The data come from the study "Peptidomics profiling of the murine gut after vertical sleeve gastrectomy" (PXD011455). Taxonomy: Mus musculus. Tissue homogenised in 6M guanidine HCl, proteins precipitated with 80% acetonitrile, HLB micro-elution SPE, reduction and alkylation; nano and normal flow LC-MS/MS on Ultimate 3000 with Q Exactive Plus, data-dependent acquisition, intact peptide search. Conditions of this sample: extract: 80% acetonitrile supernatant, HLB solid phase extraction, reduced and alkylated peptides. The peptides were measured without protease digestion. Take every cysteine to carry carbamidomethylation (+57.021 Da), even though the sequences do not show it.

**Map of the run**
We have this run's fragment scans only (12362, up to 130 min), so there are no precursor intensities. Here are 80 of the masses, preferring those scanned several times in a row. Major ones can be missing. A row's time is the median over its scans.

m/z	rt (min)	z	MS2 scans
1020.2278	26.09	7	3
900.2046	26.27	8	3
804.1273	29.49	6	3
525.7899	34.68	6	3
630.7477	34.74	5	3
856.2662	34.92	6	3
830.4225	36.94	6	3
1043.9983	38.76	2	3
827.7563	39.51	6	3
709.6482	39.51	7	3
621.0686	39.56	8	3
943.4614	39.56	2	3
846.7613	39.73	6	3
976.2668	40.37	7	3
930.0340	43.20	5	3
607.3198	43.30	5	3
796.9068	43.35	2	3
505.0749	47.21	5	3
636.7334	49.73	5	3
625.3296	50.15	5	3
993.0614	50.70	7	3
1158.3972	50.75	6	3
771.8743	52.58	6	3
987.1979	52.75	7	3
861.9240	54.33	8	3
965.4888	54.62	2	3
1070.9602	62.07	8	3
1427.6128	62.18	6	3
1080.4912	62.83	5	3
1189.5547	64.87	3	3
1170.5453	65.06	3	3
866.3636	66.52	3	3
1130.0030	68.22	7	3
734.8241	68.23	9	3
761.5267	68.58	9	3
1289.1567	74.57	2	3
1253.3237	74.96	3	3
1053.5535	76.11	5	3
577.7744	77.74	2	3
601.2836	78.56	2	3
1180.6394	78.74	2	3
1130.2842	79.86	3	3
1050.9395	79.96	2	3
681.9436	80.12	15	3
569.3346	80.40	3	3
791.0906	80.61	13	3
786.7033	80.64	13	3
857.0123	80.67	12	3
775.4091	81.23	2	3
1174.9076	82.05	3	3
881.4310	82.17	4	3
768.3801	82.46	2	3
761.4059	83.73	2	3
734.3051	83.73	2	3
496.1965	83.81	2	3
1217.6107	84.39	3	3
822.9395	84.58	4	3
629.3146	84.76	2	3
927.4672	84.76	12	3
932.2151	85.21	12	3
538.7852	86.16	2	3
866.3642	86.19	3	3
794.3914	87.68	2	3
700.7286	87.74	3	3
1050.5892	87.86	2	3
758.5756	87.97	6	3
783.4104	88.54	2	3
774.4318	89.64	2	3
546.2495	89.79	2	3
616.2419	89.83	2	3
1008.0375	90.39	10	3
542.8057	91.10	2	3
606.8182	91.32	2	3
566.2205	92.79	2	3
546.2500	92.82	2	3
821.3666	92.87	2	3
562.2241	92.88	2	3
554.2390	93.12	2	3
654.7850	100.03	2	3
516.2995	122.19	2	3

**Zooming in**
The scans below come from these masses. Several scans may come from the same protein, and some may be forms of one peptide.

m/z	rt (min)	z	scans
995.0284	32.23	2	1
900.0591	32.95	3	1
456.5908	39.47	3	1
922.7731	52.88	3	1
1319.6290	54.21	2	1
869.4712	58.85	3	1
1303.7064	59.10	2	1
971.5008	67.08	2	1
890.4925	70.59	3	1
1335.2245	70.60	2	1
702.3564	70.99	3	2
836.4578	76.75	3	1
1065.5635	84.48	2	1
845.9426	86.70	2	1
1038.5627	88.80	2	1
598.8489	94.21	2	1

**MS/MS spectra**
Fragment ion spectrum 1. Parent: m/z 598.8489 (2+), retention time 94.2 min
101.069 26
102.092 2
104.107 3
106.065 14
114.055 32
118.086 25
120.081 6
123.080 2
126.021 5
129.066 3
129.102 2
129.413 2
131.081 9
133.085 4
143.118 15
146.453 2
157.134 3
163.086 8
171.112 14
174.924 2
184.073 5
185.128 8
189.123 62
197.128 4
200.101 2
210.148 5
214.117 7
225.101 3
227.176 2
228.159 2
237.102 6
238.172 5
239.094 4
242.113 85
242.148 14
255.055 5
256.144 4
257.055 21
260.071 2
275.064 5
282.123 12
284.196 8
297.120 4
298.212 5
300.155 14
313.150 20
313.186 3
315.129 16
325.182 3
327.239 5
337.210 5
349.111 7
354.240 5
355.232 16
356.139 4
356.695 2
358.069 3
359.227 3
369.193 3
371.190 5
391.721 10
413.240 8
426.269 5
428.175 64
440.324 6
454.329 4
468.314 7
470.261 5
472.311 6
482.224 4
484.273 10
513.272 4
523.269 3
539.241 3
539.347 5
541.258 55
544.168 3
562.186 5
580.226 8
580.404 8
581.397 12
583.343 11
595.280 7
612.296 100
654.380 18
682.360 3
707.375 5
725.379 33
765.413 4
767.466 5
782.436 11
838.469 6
Matched peaks:
118.086,y1 +V
189.123,y2 +A
359.227,y4 +GL
472.311,y5 +I
114.055,b1 +(ac)-A
242.113,b2 +Q
313.150,b3 +A
428.175,b4 +D
541.258,b5 +I
612.296,b6 +A
725.379,b7 +L
838.469,b8 +I
171.112,y2-H2O
284.196,y3-H2O
707.375,b7-H2O
214.117,a2
157.134,internal-IA-CO
185.128,internal-IA
200.101,internal-QA
227.176,internal-LI
242.148,internal-GLA
298.212,internal-IAL
300.155,internal-ADI
315.129,internal-QAD
355.232,internal-ALIG
371.190,internal-ADIA
413.240,internal-DIAL
101.069,immonium Q
Candidate: (ac)-AQADIALIGLAV, probability 0.99
Source protein: 6-phosphogluconate dehydrogenase, decarboxylating (Pgd, Q9DCD0)

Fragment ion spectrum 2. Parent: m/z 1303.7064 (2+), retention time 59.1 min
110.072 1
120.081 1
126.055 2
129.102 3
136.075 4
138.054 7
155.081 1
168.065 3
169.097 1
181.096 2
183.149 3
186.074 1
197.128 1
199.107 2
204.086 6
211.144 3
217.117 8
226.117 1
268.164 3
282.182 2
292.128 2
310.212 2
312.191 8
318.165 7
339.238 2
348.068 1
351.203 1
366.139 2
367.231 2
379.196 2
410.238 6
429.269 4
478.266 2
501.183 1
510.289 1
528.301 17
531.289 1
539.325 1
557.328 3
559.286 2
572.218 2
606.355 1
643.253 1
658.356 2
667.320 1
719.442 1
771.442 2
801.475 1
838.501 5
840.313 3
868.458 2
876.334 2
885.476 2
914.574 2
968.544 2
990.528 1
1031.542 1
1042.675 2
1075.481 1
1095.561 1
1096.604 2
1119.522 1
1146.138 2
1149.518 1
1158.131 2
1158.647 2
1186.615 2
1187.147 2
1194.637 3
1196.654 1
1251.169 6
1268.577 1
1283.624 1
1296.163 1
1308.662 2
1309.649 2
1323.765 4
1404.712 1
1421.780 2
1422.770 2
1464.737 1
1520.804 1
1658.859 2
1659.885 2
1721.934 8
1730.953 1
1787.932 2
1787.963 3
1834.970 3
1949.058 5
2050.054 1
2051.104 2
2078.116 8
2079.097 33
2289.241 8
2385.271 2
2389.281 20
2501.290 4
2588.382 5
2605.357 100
Matched peaks:
217.117,y2 +PT
318.165,y3 +T
528.301,y5 +PI
968.544,y9
1323.765,y12 +QVK
1721.934,y15 +PWD
1949.058,y17 +LN
1158.131,y21++
292.128,b2 +YQ
559.286,b5 +GPI
658.356,b6 +V
771.442,b7 +L
885.476,b8 +N
1283.624,b11 +PWD
990.528,b17++
2079.097,b18 +V
2289.241,b20 +PI
199.107,y2-H2O
510.289,y5-H2O
1421.780,y13-NH3
868.458,b8-NH3
1031.542,b18-NH3++
1187.147,b21-NH3++
531.289,a5
2051.104,a18
268.164,internal-GPI
310.212,internal-PIV
312.191,internal-PIT
367.231,internal-GPIV
136.075,immonium Y
Candidate: YQGPIVLNPWDQVKRNAVPITPT, probability 0.99
Source protein: Alpha-S2-casein (CSN1S2, P02663, Bos taurus), a common contaminant

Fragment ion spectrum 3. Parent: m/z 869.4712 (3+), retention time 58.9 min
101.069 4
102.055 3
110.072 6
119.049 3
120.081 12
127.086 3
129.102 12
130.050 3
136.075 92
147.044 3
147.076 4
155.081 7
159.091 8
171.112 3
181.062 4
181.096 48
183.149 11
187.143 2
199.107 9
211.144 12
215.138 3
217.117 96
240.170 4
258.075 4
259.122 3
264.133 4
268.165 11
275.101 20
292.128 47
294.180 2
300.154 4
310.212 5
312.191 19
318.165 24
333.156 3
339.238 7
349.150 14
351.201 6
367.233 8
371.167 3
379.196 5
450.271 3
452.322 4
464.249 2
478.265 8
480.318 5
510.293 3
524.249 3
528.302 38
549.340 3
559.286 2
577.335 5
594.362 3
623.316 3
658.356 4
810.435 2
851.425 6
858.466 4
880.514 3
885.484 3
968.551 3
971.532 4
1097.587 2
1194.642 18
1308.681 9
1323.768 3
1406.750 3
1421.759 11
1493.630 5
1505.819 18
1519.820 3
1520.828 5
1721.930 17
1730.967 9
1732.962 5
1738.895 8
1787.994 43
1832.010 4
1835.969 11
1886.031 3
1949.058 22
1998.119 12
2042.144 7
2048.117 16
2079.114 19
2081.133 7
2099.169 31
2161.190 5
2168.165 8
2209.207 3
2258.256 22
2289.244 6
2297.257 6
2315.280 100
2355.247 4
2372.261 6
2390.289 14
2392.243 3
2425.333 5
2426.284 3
Same neutral mass as scan 2, in a different charge state and at about the same time. Recurring here: scan 2's b20, y2, y3, y5, y9, y12, y15 and y17.
Matched peaks:
217.117,y2 +PT
318.165,y3 +T
528.302,y5 +PI
968.551,y9
1323.768,y12 +QVK
1721.930,y15 +PWD
1835.969,y16 +N
1949.058,y17 +L
2048.117,y18 +V
2161.190,y19 +I
2258.256,y20 +P
2315.280,y21 +G
292.128,b2 +YQ
349.150,b3 +G
559.286,b5 +PI
658.356,b6 +V
885.484,b8 +LN
2079.114,b18
2289.244,b20 +PI
2390.289,b21 +T
102.055,y1-H2O
199.107,y2-H2O
300.154,y3-H2O
510.293,y5-H2O
1421.759,y13-NH3
2297.257,y21-H2O
2425.333,y22-H2O
275.101,b2-NH3
2372.261,b21-H2O
264.133,a2
127.086,internal-GP-CO
155.081,internal-GP
171.112,internal-AV
183.149,internal-PI-CO
187.143,internal-IT-CO
211.144,internal-PI
215.138,internal-IT
268.165,internal-GPI
294.180,internal-PIT-H2O
310.212,internal-PIV
312.191,internal-PIT
367.233,internal-GPIV
136.075,immonium Y
159.091,immonium W
Candidate: YQGPIVLNPWDQVKRNAVPITPT, probability 0.99
Source protein: Alpha-S2-casein (CSN1S2, P02663, Bos taurus), a common contaminant

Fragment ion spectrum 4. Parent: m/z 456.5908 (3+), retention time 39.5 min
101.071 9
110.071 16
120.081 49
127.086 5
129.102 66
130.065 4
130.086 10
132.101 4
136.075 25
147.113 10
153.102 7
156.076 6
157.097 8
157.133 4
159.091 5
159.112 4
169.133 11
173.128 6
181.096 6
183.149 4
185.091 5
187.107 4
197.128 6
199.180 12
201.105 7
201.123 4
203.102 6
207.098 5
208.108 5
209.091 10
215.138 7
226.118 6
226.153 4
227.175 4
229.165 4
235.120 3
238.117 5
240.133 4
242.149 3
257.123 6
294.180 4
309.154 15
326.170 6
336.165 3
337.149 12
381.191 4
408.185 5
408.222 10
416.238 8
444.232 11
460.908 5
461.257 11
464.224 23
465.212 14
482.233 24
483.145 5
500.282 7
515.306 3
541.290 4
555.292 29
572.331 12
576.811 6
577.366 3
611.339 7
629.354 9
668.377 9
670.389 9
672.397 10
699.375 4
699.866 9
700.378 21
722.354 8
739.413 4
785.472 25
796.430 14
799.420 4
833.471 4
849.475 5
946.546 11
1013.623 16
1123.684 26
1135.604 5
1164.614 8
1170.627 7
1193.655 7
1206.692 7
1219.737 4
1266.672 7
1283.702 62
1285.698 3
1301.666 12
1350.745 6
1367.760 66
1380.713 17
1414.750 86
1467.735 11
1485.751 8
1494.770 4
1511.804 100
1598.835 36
Matched peaks:
147.113,y1 +K
294.180,y2 +F
408.222,y4 +GG
555.292,y5 +F
668.377,y6 +I
739.413,y7 +A
796.430,y8 +G
444.232,b3 +RTW
572.331,b4 +K
629.354,b5 +G
700.378,b6 +A
129.102,y1-H2O
130.086,y1-NH3
1193.655,y11-H2O
500.282,b9-H2O++
416.238,a3
672.397,a6
1367.760,prec
120.081,immonium F
159.091,immonium W
Candidate: RTWKGAIFGGFK, probability 0.99
Source protein: Alcohol dehydrogenase 1 (Adh1, P00329)

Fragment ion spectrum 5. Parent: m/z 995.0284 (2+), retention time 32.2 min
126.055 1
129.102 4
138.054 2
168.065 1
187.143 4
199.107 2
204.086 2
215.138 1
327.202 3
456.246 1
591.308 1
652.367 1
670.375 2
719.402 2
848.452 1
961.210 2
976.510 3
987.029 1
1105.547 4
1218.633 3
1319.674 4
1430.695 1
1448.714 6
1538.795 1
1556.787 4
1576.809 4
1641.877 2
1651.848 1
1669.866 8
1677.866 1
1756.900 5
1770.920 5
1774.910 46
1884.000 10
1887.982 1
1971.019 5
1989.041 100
Matched peaks:
591.308,y5
719.402,y6 +K
848.452,y7 +E
976.510,y8 +Q
1105.547,y9 +E
1218.633,y10 +I
1319.674,y11 +T
1448.714,y12 +E
1576.809,y13 +K
1677.866,y14 +T
1774.910,y15 +P
1887.982,y16 +L
215.138,b2 +TL
670.375,b6
1641.877,b14
1770.920,b15 +E
1884.000,b16 +I
1430.695,y12-H2O
1756.900,y15-H2O
652.367,b6-H2O
187.143,a2
1989.041,prec
199.107,internal-PT
327.202,internal-PTK
456.246,internal-PTKE
Candidate: TLPTKETIEQEKRSEIS, probability 0.99
Source protein: Thymosin beta-10 (Tmsb10, Q6ZWY8)

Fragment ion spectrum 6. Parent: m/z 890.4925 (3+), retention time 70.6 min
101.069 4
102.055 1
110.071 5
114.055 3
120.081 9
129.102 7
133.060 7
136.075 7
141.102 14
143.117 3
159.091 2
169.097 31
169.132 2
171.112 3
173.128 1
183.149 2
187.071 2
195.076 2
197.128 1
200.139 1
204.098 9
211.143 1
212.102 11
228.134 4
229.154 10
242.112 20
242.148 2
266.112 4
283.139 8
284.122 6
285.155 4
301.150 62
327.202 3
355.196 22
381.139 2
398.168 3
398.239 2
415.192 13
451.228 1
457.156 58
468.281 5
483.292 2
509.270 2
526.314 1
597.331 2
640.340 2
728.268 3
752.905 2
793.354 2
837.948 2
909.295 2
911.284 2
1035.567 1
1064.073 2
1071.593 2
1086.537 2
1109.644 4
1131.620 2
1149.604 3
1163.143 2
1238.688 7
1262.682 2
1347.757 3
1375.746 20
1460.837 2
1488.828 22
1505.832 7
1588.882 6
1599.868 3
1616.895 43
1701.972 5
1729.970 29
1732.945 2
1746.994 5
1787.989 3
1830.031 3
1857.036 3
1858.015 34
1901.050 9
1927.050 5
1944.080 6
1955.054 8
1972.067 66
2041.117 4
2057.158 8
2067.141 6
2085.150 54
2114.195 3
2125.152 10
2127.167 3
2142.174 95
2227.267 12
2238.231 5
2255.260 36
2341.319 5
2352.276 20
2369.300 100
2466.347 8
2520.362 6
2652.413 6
Matched peaks:
133.060,y1 +N
204.098,y2 +A
301.150,y3 +P
415.192,y4 +N
114.055,b1 +(ac)-A
242.112,b2 +Q
355.196,b3 +I
468.281,b4 +L
1109.644,b9
1238.688,b10 +E
1375.746,b11 +H
1488.828,b12 +L
1616.895,b13 +Q
1729.970,b14 +L
1858.015,b15 +Q
1972.067,b16 +N
2085.150,b17 +L
2142.174,b18 +G
1071.593,b18++
2255.260,b19 +I
2369.300,b20 +N
2466.347,b21 +P
187.071,y2-NH3
283.139,y3-H2O
284.122,y3-NH3
398.168,y4-NH3
1599.868,b13-NH3
1955.054,b16-NH3
2067.141,b17-H2O
2125.152,b18-NH3
2238.231,b19-NH3
2352.276,b20-NH3
2520.362,b22-NH3
327.202,a3
1347.757,a11
1460.837,a12
1588.882,a13
1701.972,a14
1830.031,a15
1944.080,a16
2057.158,a17
2227.267,a19
2341.319,a20
141.102,internal-PA-CO
143.117,internal-LG-CO
169.097,internal-PA
171.112,internal-LG
183.149,internal-LP-CO
200.139,internal-NL-CO
211.143,internal-LP
212.102,internal-NP
228.134,internal-NL
242.148,internal-QI
285.155,internal-NLG
398.239,internal-NLGI
483.292,internal-LQLQ
102.055,immonium E
110.071,immonium H
120.081,immonium F
Candidate: (ac)-AQILPIRFQEHLQLQNLGINPAN, probability 0.99
Source protein: Clathrin heavy chain 1 (Cltc, Q68FD5)

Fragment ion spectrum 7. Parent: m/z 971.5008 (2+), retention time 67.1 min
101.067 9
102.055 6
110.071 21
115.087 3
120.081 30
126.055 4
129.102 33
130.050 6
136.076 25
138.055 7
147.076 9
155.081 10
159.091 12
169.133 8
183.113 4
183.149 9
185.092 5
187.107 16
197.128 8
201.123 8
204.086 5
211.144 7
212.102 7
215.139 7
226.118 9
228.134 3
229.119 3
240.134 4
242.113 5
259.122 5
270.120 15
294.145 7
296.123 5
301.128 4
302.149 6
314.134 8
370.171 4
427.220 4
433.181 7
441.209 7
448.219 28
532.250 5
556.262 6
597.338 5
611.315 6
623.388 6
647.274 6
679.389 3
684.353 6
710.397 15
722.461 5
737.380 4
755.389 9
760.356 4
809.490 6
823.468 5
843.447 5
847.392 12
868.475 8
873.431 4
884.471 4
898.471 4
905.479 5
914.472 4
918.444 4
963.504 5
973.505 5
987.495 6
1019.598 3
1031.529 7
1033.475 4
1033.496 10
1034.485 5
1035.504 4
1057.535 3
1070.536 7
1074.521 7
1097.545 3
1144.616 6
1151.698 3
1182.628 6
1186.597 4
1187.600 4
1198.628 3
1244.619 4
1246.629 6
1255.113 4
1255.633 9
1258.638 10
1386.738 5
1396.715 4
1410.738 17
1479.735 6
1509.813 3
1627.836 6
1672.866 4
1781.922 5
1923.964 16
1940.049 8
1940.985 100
Matched peaks:
270.120,y2 +HN
433.181,y3 +Y
532.250,y4 +V
647.274,y5 +D
760.356,y6 +I
873.431,y7 +L
987.495,y8 +N
1074.521,y9 +S
1187.600,y10 +L
1258.638,y11 +A
1386.738,y12 +K
185.092,b2 +PS
314.134,b3 +E
427.220,b4 +L
556.262,b5 +E
684.353,b6 +K
755.389,b7 +A
868.475,b8 +L
1182.628,b11 +SNL
1410.738,b13 +ID
1509.813,b14 +V
1672.866,b15 +Y
905.479,b16++ +H
914.472,y16-NH3++
296.123,b3-H2O
737.380,b7-H2O
102.055,immonium E
110.071,immonium H
136.076,immonium Y
Candidate: PSELEKALSNLIDVYHN, probability 0.99
Source protein: Protein S100-A8 (S100a8, P27005)

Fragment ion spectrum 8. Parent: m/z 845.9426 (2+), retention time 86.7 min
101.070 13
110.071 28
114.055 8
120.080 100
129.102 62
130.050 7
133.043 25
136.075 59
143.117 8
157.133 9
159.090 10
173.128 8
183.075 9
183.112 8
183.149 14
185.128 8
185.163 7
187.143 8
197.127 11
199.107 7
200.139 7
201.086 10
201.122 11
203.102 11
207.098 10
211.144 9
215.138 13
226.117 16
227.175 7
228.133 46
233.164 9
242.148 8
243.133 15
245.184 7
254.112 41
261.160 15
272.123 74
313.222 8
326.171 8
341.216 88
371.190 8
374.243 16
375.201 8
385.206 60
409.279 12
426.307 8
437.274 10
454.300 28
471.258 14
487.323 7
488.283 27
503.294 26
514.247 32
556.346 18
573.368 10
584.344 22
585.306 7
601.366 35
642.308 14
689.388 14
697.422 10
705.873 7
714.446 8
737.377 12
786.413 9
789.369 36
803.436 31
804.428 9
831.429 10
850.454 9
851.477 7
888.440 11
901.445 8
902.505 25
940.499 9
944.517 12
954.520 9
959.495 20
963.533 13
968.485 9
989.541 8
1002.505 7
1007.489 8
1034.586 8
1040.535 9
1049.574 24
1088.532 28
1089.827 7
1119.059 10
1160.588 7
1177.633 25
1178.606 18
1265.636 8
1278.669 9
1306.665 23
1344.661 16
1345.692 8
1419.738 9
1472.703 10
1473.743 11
Matched peaks:
503.294,y4
689.388,y6 +SV
803.436,y7 +N
902.505,y8 +V
1049.574,y9 +F
1177.633,y10 +Q
1306.665,y11 +E
1419.738,y12 +L
114.055,b1 +(ac)-A
201.086,b2 +S
272.123,b3 +A
385.206,b4 +L
514.247,b5 +E
642.308,b6 +Q
789.369,b7 +F
888.440,b8 +V
1002.505,b9 +N
1344.661,b12 +SVR
201.122,y2-H2O
584.344,y5-H2O
786.413,y7-NH3
1160.588,y10-NH3
1473.743,y13-NH3
737.377,y13-NH3++
183.075,b2-H2O
254.112,b3-H2O
371.190,internal-LEQ
375.201,internal-QFV
101.070,immonium Q
120.080,immonium F
Candidate: (ac)-ASALEQFVNSVRQLS, probability 0.99
Source protein: COP9 signalosome complex subunit 3 (Cops3, O88543)

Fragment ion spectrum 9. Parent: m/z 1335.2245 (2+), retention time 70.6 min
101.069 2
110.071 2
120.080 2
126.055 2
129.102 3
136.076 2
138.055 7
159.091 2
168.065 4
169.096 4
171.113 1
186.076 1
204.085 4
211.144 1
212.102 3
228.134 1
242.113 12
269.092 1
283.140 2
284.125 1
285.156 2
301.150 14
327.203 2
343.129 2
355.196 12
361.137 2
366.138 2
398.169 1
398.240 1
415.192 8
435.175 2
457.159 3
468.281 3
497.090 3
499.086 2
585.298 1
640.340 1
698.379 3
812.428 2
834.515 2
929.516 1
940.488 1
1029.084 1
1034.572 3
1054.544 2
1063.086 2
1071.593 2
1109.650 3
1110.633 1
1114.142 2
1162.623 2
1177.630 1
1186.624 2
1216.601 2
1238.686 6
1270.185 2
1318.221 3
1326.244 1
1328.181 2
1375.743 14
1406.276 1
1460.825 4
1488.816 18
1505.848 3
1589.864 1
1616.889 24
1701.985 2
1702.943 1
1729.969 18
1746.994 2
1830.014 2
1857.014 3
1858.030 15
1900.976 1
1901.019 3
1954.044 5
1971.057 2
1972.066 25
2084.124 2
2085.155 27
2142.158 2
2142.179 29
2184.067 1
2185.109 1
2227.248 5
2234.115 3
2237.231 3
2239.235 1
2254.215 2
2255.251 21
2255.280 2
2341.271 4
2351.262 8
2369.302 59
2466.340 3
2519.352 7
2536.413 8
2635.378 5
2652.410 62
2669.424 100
The same neutral mass as scan 6, in a different charge state and at about the same time. The peaks in common include scan 6's b17, b18, b18++, b19, b20, b21, y3 and y4.
Matched peaks:
301.150,y3 +PAN
415.192,y4 +N
585.298,y6 +GI
698.379,y7 +L
812.428,y8 +N
940.488,y9 +Q
242.113,b2 +(ac)-AQ
355.196,b3 +I
468.281,b4 +L
834.515,b7 +PIR
1109.650,b9 +FQ
1238.686,b10 +E
1375.743,b11 +H
1488.816,b12 +L
1616.889,b13 +Q
1729.969,b14 +L
1858.030,b15 +Q
929.516,b15++
1972.066,b16 +N
2085.155,b17 +L
2142.179,b18 +G
1071.593,b18++
2255.280,b19 +I
2369.302,b20 +N
2466.340,b21 +P
283.140,y3-H2O
284.125,y3-NH3
398.169,y4-NH3
1270.185,y22-NH3++
1954.044,b16-H2O
1034.572,b17-NH3++
1063.086,b18-NH3++
2237.231,b19-H2O
327.203,a3
1460.825,a12
1701.985,a14
169.096,internal-PA
171.113,internal-LG
211.144,internal-LP
212.102,internal-NP
228.134,internal-NL
285.156,internal-NLG
398.240,internal-NLGI
101.069,immonium Q
110.071,immonium H
120.080,immonium F
Candidate: (ac)-AQILPIRFQEHLQLQNLGINPAN, probability 0.99
Source protein: Clathrin heavy chain 1 (Cltc, Q68FD5)

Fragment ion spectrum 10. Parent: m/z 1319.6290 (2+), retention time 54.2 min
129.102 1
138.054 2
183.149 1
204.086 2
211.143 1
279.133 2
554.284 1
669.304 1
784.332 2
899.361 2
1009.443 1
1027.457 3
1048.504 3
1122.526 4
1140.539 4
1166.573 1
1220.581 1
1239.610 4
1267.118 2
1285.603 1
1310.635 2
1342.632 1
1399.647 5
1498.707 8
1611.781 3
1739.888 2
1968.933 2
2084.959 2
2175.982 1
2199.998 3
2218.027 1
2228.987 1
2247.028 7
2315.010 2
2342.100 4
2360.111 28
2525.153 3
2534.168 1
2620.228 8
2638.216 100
Matched peaks:
279.133,y2 +PY
1122.526,y9
1285.603,y10 +Y
1342.632,y11 +G
1399.647,y12 +G
1498.707,y13 +V
1611.781,y14 +I
1739.888,y15 +K
2084.959,y18 +DDD
2199.998,y19 +D
2315.010,y20 +D
2525.153,y22 +PL
211.143,b2 +LP
554.284,b5 +LDD
669.304,b6 +D
784.332,b7 +D
899.361,b8 +D
1027.457,b9 +K
1140.539,b10 +I
1239.610,b11 +V
2175.982,b19
2247.028,b20 +A
2360.111,b21 +L
1009.443,b9-H2O
2228.987,b20-H2O
2342.100,b21-H2O
1220.581,b22-NH3++
183.149,a2
1310.635,prec-H2O++
Candidate: LPLDDDDDKIVGGYTCQRNALPY, probability 0.99
Source protein: trypsin (Prss3b, Q9CPN9)

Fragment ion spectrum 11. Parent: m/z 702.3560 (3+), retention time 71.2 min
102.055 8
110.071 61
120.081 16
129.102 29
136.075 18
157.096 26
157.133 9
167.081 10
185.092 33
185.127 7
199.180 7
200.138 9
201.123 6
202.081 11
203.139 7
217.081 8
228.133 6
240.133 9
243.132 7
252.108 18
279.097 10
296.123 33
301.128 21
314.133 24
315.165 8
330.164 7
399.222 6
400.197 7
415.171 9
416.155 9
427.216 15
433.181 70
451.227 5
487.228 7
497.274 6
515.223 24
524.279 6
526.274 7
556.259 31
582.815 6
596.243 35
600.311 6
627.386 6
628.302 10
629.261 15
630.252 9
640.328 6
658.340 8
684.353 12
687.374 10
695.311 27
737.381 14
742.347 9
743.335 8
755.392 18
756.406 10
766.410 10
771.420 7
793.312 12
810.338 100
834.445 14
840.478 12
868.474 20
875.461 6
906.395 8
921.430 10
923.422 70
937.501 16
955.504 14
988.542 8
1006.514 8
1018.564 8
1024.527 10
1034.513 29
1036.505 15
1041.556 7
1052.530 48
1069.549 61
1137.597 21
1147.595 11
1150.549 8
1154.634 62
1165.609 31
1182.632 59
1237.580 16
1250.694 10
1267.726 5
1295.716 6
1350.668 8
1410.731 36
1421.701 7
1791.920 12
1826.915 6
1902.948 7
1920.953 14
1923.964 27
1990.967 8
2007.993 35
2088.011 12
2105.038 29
Against scan 7, the neutral mass is about 163.06 Da heavier. Recurring here: that scan's b3, b4, b5, b6, b7, b8, b11 and b13. Shifted by that mass: scan 7's y2 to 433.181 (y3 here), y3 to 596.243 (y4 here), y4 to 695.311 (y5 here), y5 to 810.338 (y6 here), y6 to 923.422 (y7 here).
Matched peaks:
296.123,y2 +NY
433.181,y3 +H
596.243,y4 +Y
695.311,y5 +V
810.338,y6 +D
923.422,y7 +I
1036.505,y8 +L
1150.549,y9 +N
1237.580,y10 +S
1350.668,y11 +L
1421.701,y12 +A
1791.920,y15 +LEK
1920.953,y16 +E
2007.993,y17 +S
185.092,b2 +PS
314.133,b3 +E
427.216,b4 +L
556.259,b5 +E
684.353,b6 +K
755.392,b7 +A
868.474,b8 +L
955.504,b9 +S
1069.549,b10 +N
1182.632,b11 +L
1295.716,b12 +I
1410.731,b13 +D
1923.964,b17
279.097,y2-NH3
415.171,y3-H2O
416.155,y3-NH3
793.312,y6-NH3
906.395,y7-NH3
1902.948,y16-H2O
1990.967,y17-NH3
167.081,b2-H2O
737.381,b7-H2O
937.501,b9-H2O
1052.530,b10-NH3
526.274,b10-H2O++
1165.609,b11-NH3
582.815,b11-H2O++
157.096,a2
399.222,a4
840.478,a8
1041.556,a10
1154.634,a11
1267.726,a12
2105.038,prec
157.133,internal-AL-CO
185.127,internal-AL
200.138,internal-KA
201.123,internal-LS
202.081,internal-SN
217.081,internal-SE
228.133,internal-NL
243.132,internal-EL
252.108,internal-HN
301.128,internal-YH
315.165,internal-LSN
330.164,internal-SEL
400.197,internal-VYH
515.223,internal-DVYH
102.055,immonium E
110.071,immonium H
136.075,immonium Y
Candidate: PSELEKALSNLIDVYHNY, probability 0.99
Source protein: Protein S100-A8 (S100a8, P27005)

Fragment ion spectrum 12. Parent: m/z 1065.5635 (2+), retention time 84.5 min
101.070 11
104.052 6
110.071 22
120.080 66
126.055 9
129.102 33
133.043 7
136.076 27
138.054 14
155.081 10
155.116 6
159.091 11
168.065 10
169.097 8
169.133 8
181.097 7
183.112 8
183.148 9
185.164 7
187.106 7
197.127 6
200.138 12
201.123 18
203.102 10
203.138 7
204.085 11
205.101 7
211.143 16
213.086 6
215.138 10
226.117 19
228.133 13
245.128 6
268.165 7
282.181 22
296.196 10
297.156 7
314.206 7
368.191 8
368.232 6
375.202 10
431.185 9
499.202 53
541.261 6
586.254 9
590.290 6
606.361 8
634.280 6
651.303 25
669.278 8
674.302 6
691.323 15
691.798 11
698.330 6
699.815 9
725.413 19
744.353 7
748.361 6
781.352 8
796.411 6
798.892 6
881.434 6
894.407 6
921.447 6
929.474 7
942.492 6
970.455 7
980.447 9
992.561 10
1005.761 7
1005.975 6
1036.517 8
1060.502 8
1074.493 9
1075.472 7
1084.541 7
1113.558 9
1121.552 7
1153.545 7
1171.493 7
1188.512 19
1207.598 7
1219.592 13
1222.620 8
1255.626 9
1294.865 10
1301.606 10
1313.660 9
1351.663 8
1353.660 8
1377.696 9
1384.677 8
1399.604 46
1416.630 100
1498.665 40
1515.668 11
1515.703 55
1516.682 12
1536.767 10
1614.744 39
Matched peaks:
203.138,y2 +LA
228.133,b2 +QV
375.202,b3 +F
590.290,b5 +TN
748.361,b7 +TG
1074.493,b10 +PDN
1188.512,b11 +N
1301.606,b12 +L
1416.630,b13 +D
1515.703,b14 +V
674.302,b6-NH3
1171.493,b11-NH3
1399.604,b13-NH3
1498.665,b14-NH3
101.070,a1
200.138,a2
296.196,internal-ISL-H2O
314.206,internal-ISL
669.278,internal-PDNNLD
120.080,immonium F
Candidate: QVFTNTGPDNNLDVVISLLA, probability 0.99
Source protein: ATP-dependent RNA helicase A (Dhx9, O70133)

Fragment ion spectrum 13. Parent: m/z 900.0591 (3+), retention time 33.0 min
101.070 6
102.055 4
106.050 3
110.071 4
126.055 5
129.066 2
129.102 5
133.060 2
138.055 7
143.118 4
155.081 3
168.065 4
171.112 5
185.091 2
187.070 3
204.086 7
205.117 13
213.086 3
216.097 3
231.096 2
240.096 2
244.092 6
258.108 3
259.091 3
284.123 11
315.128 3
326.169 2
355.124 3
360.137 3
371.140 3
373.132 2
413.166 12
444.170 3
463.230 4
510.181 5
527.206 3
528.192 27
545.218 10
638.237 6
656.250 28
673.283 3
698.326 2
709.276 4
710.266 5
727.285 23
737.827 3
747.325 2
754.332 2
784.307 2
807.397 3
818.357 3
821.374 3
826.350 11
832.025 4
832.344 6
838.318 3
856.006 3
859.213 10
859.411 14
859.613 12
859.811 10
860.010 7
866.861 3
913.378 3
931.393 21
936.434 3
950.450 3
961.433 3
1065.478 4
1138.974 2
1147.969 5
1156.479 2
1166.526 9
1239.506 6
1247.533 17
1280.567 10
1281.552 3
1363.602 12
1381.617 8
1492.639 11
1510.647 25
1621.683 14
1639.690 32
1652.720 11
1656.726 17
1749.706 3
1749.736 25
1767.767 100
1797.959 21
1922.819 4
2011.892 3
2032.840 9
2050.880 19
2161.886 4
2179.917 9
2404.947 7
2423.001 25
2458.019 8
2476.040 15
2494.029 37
Matched peaks:
106.050,y1 +S
205.117,y2 +V
931.393,y9
213.086,b2 +DP
326.169,b3 +I
463.230,b4 +H
807.397,b7 +KTD
936.434,b8 +E
1065.478,b9 +E
1166.526,b10 +T
1280.567,b11 +N
1381.617,b12 +T
1510.647,b13 +E
1639.690,b14 +E
1767.767,b15 +Q
961.433,b17++ +PG
2050.880,b18 +E
2179.917,b19 +E
1147.969,b20++ +D
2423.001,b21 +Q
2494.029,b22 +A
1247.533,b22++
913.378,y9-H2O
1363.602,b12-H2O
1492.639,b13-H2O
747.325,b13-NH3++
1621.683,b14-H2O
1749.736,b15-H2O
2032.840,b18-H2O
2161.886,b19-H2O
1138.974,b20-H2O++
2476.040,b22-H2O
185.091,a2
143.118,internal-AV-CO
155.081,internal-PG
171.112,internal-AV
187.070,internal-GE
216.097,internal-TN
231.096,internal-ET
240.096,internal-EQ-H2O
244.092,internal-DQ
258.108,internal-EQ
259.091,internal-EE
284.123,internal-PGE
315.128,internal-DQA
355.124,internal-EDQ-H2O
360.137,internal-EET
373.132,internal-EDQ
413.166,internal-PGEE
444.170,internal-EDQA
528.192,internal-PGEED
656.250,internal-PGEEDQ
101.070,immonium Q
102.055,immonium E
110.071,immonium H
Candidate: DPIHKTDEETNTEEQPGEEDQAVS, probability 0.99
Source protein: Alpha-defensin 5 (Defa5, P28312)

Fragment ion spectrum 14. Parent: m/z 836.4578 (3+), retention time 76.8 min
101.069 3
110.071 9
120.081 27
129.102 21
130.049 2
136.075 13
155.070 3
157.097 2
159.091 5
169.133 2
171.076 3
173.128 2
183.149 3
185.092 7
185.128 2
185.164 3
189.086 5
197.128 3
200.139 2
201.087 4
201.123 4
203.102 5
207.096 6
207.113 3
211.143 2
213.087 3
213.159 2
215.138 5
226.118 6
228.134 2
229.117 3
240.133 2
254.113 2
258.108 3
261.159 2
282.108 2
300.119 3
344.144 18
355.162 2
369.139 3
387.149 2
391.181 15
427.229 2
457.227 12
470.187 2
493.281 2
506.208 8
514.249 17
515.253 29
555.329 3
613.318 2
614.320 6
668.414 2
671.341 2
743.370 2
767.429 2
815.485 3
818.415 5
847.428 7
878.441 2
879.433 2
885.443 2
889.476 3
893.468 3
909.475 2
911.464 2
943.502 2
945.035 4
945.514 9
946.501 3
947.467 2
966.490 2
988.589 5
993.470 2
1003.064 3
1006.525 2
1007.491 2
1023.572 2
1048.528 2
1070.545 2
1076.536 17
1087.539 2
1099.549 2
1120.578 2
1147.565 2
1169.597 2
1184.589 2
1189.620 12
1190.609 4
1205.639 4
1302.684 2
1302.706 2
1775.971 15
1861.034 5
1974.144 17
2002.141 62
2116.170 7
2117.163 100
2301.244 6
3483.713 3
Matched peaks:
207.096,y2 +ST
391.181,y4 +PS
506.208,y5 +D
1205.639,y11
847.428,b7
1076.536,b10 +TGA
1189.620,b11 +L
1302.706,b12 +L
1775.971,b16
945.035,b17++ +I
2002.141,b18 +L
2117.163,b19 +D
2301.244,b21 +PS
189.086,y2-H2O
614.320,b5-NH3
1974.144,a18
157.097,internal-PS-CO
185.092,internal-PS
185.128,internal-AL
185.164,internal-VL-CO
201.123,internal-LD-CO
213.087,internal-DP
213.159,internal-VL
229.117,internal-LD
261.159,internal-LF
282.108,internal-DPS-H2O
300.119,internal-DPS
387.149,internal-DPSS
120.081,immonium F
Candidate: FVLRDTDTGALLFIGRILDPSST, probability 0.90
Source protein: Pigment epithelium-derived factor (Serpinf1, P97298)

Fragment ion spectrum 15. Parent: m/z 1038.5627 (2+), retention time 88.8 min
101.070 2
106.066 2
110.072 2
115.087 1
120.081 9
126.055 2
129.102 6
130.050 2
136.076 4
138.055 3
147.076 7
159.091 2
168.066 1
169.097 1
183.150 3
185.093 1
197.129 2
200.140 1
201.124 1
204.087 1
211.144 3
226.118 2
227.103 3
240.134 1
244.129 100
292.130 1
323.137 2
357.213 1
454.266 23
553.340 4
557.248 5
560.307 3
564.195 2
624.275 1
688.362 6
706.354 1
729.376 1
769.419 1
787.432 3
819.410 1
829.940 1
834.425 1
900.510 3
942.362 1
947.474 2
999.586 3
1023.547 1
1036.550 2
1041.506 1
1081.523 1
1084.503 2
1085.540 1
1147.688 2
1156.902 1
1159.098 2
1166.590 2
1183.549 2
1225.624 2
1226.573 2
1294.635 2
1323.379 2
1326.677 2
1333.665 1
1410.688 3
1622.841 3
Matched peaks:
147.076,y1 +Q
244.129,y2 +P
357.213,y3 +L
454.266,y4 +P
553.340,y5 +V
624.275,b6
834.425,b8 +PL
1084.503,b10 +SY
1410.688,b13 +VQV
1622.841,b15 +LV
130.050,y1-NH3
226.118,y2-H2O
227.103,y2-NH3
1294.635,b12-NH3
183.150,internal-PL-CO
197.129,internal-VP
201.124,internal-LS
211.144,internal-PL
292.130,internal-SGF
560.307,internal-PLSYV
688.362,internal-PLSYVQ
101.070,immonium Q
120.081,immonium F
136.076,immonium Y
Candidate: GQSGFFPLSYVQVLVPLPQ, probability 0.99
Source protein: Endophilin-A2 (Sh3gl1, Q62419)

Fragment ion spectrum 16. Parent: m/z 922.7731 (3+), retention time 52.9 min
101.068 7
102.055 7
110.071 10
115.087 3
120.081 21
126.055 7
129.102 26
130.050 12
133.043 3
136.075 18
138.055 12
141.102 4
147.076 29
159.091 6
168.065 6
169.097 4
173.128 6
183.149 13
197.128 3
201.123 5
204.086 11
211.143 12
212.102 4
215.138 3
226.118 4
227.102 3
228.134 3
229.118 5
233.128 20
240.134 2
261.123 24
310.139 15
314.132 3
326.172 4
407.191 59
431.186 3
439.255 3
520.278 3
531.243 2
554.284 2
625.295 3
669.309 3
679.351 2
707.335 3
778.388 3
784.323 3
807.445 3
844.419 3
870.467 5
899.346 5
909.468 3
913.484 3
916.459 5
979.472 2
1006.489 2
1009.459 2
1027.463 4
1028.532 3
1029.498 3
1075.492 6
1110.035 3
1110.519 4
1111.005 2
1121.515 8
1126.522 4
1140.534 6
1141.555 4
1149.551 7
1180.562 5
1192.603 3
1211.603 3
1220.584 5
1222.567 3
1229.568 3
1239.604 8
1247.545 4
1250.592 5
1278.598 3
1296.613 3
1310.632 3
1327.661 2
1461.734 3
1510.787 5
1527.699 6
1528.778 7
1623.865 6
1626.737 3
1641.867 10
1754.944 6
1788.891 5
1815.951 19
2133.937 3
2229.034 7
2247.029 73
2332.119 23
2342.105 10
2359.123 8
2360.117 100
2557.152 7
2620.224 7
Against scan 10, the neutral mass is about 128.05 Da heavier. Recurring here: scan 10's b6, b7, b8, b9, b10, b11, b20 and b21. Moved by the same mass: that scan's y2 to 407.191 (y3 here), y9 to 1250.592 (y10 here), y12 to 1527.699 (y13 here), y13 to 1626.737 (y14 here).
Matched peaks:
147.076,y1 +Q
310.139,y2 +Y
407.191,y3 +P
520.278,y4 +L
1149.551,y9
1250.592,y10 +T
707.335,y11++ +Y
1527.699,y13 +GG
1626.737,y14 +V
1278.598,y22++
211.143,b2 +LP
439.255,b4 +LD
554.284,b5 +D
669.309,b6 +D
784.323,b7 +D
899.346,b8 +D
1027.463,b9 +K
1140.534,b10 +I
1239.604,b11 +V
1296.613,b12 +G
2247.029,b20
2360.117,b21 +L
1180.562,b21++
2620.224,b23 +PY
1310.632,b23++
130.050,y1-NH3
844.419,y7-NH3
1009.459,b9-H2O
1222.567,b11-NH3
2229.034,b20-H2O
2342.105,b21-H2O
1220.584,b22-NH3++
183.149,a2
2332.119,a21
201.123,internal-LD-CO
229.118,internal-LD
233.128,internal-PY-CO
261.123,internal-PY
326.172,internal-PLD
133.043,immonium C(cam)
136.075,immonium Y
Candidate: LPLDDDDDKIVGGYTCQRNALPYQ, probability 0.99
Source protein: trypsin (Prss3b, Q9CPN9)

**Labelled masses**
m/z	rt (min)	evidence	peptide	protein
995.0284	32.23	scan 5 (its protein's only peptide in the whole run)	TLPTKETIEQEKRSEIS	Tmsb10 (rests on one peptide)
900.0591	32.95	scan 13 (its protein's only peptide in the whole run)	DPIHKTDEETNTEEQPGEEDQAVS	Defa5 (rests on one peptide)
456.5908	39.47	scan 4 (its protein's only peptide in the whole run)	RTWKGAIFGGFK	Adh1 (rests on one peptide)
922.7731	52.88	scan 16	LPLDDDDDKIVGGYTCQRNALPYQ	Prss3b
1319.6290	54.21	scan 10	LPLDDDDDKIVGGYTCQRNALPY	Prss3b
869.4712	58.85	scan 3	YQGPIVLNPWDQVKRNAVPITPT	CSN1S2 of Bos taurus, a contaminant
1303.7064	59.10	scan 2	YQGPIVLNPWDQVKRNAVPITPT	CSN1S2 of Bos taurus, a contaminant
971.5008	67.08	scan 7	PSELEKALSNLIDVYHN	S100a8
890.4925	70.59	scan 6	(ac)-AQILPIRFQEHLQLQNLGINPAN	Cltc
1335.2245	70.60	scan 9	(ac)-AQILPIRFQEHLQLQNLGINPAN	Cltc
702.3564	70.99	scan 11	PSELEKALSNLIDVYHNY	S100a8
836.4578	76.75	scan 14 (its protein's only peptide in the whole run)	FVLRDTDTGALLFIGRILDPSST	Serpinf1 (rests on one peptide)
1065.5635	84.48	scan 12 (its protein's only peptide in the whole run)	QVFTNTGPDNNLDVVISLLA	Dhx9 (rests on one peptide)
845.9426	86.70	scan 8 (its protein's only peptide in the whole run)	(ac)-ASALEQFVNSVRQLS	Cops3 (rests on one peptide)
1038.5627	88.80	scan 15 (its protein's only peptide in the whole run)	GQSGFFPLSYVQVLVPLPQ	Sh3gl1 (rests on one peptide)
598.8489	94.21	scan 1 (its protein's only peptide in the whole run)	(ac)-AQADIALIGLAV	Pgd (rests on one peptide)

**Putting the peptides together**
- Scans 7 and 11: 2 peptides of Protein S100-A8 (S100a8, P27005). These scans cover residues 2-19 of its 89 residues.
- Scans 10 and 16: 2 peptides of trypsin (Prss3b, Q9CPN9). These scans cover residues 16-39 of its 247 residues.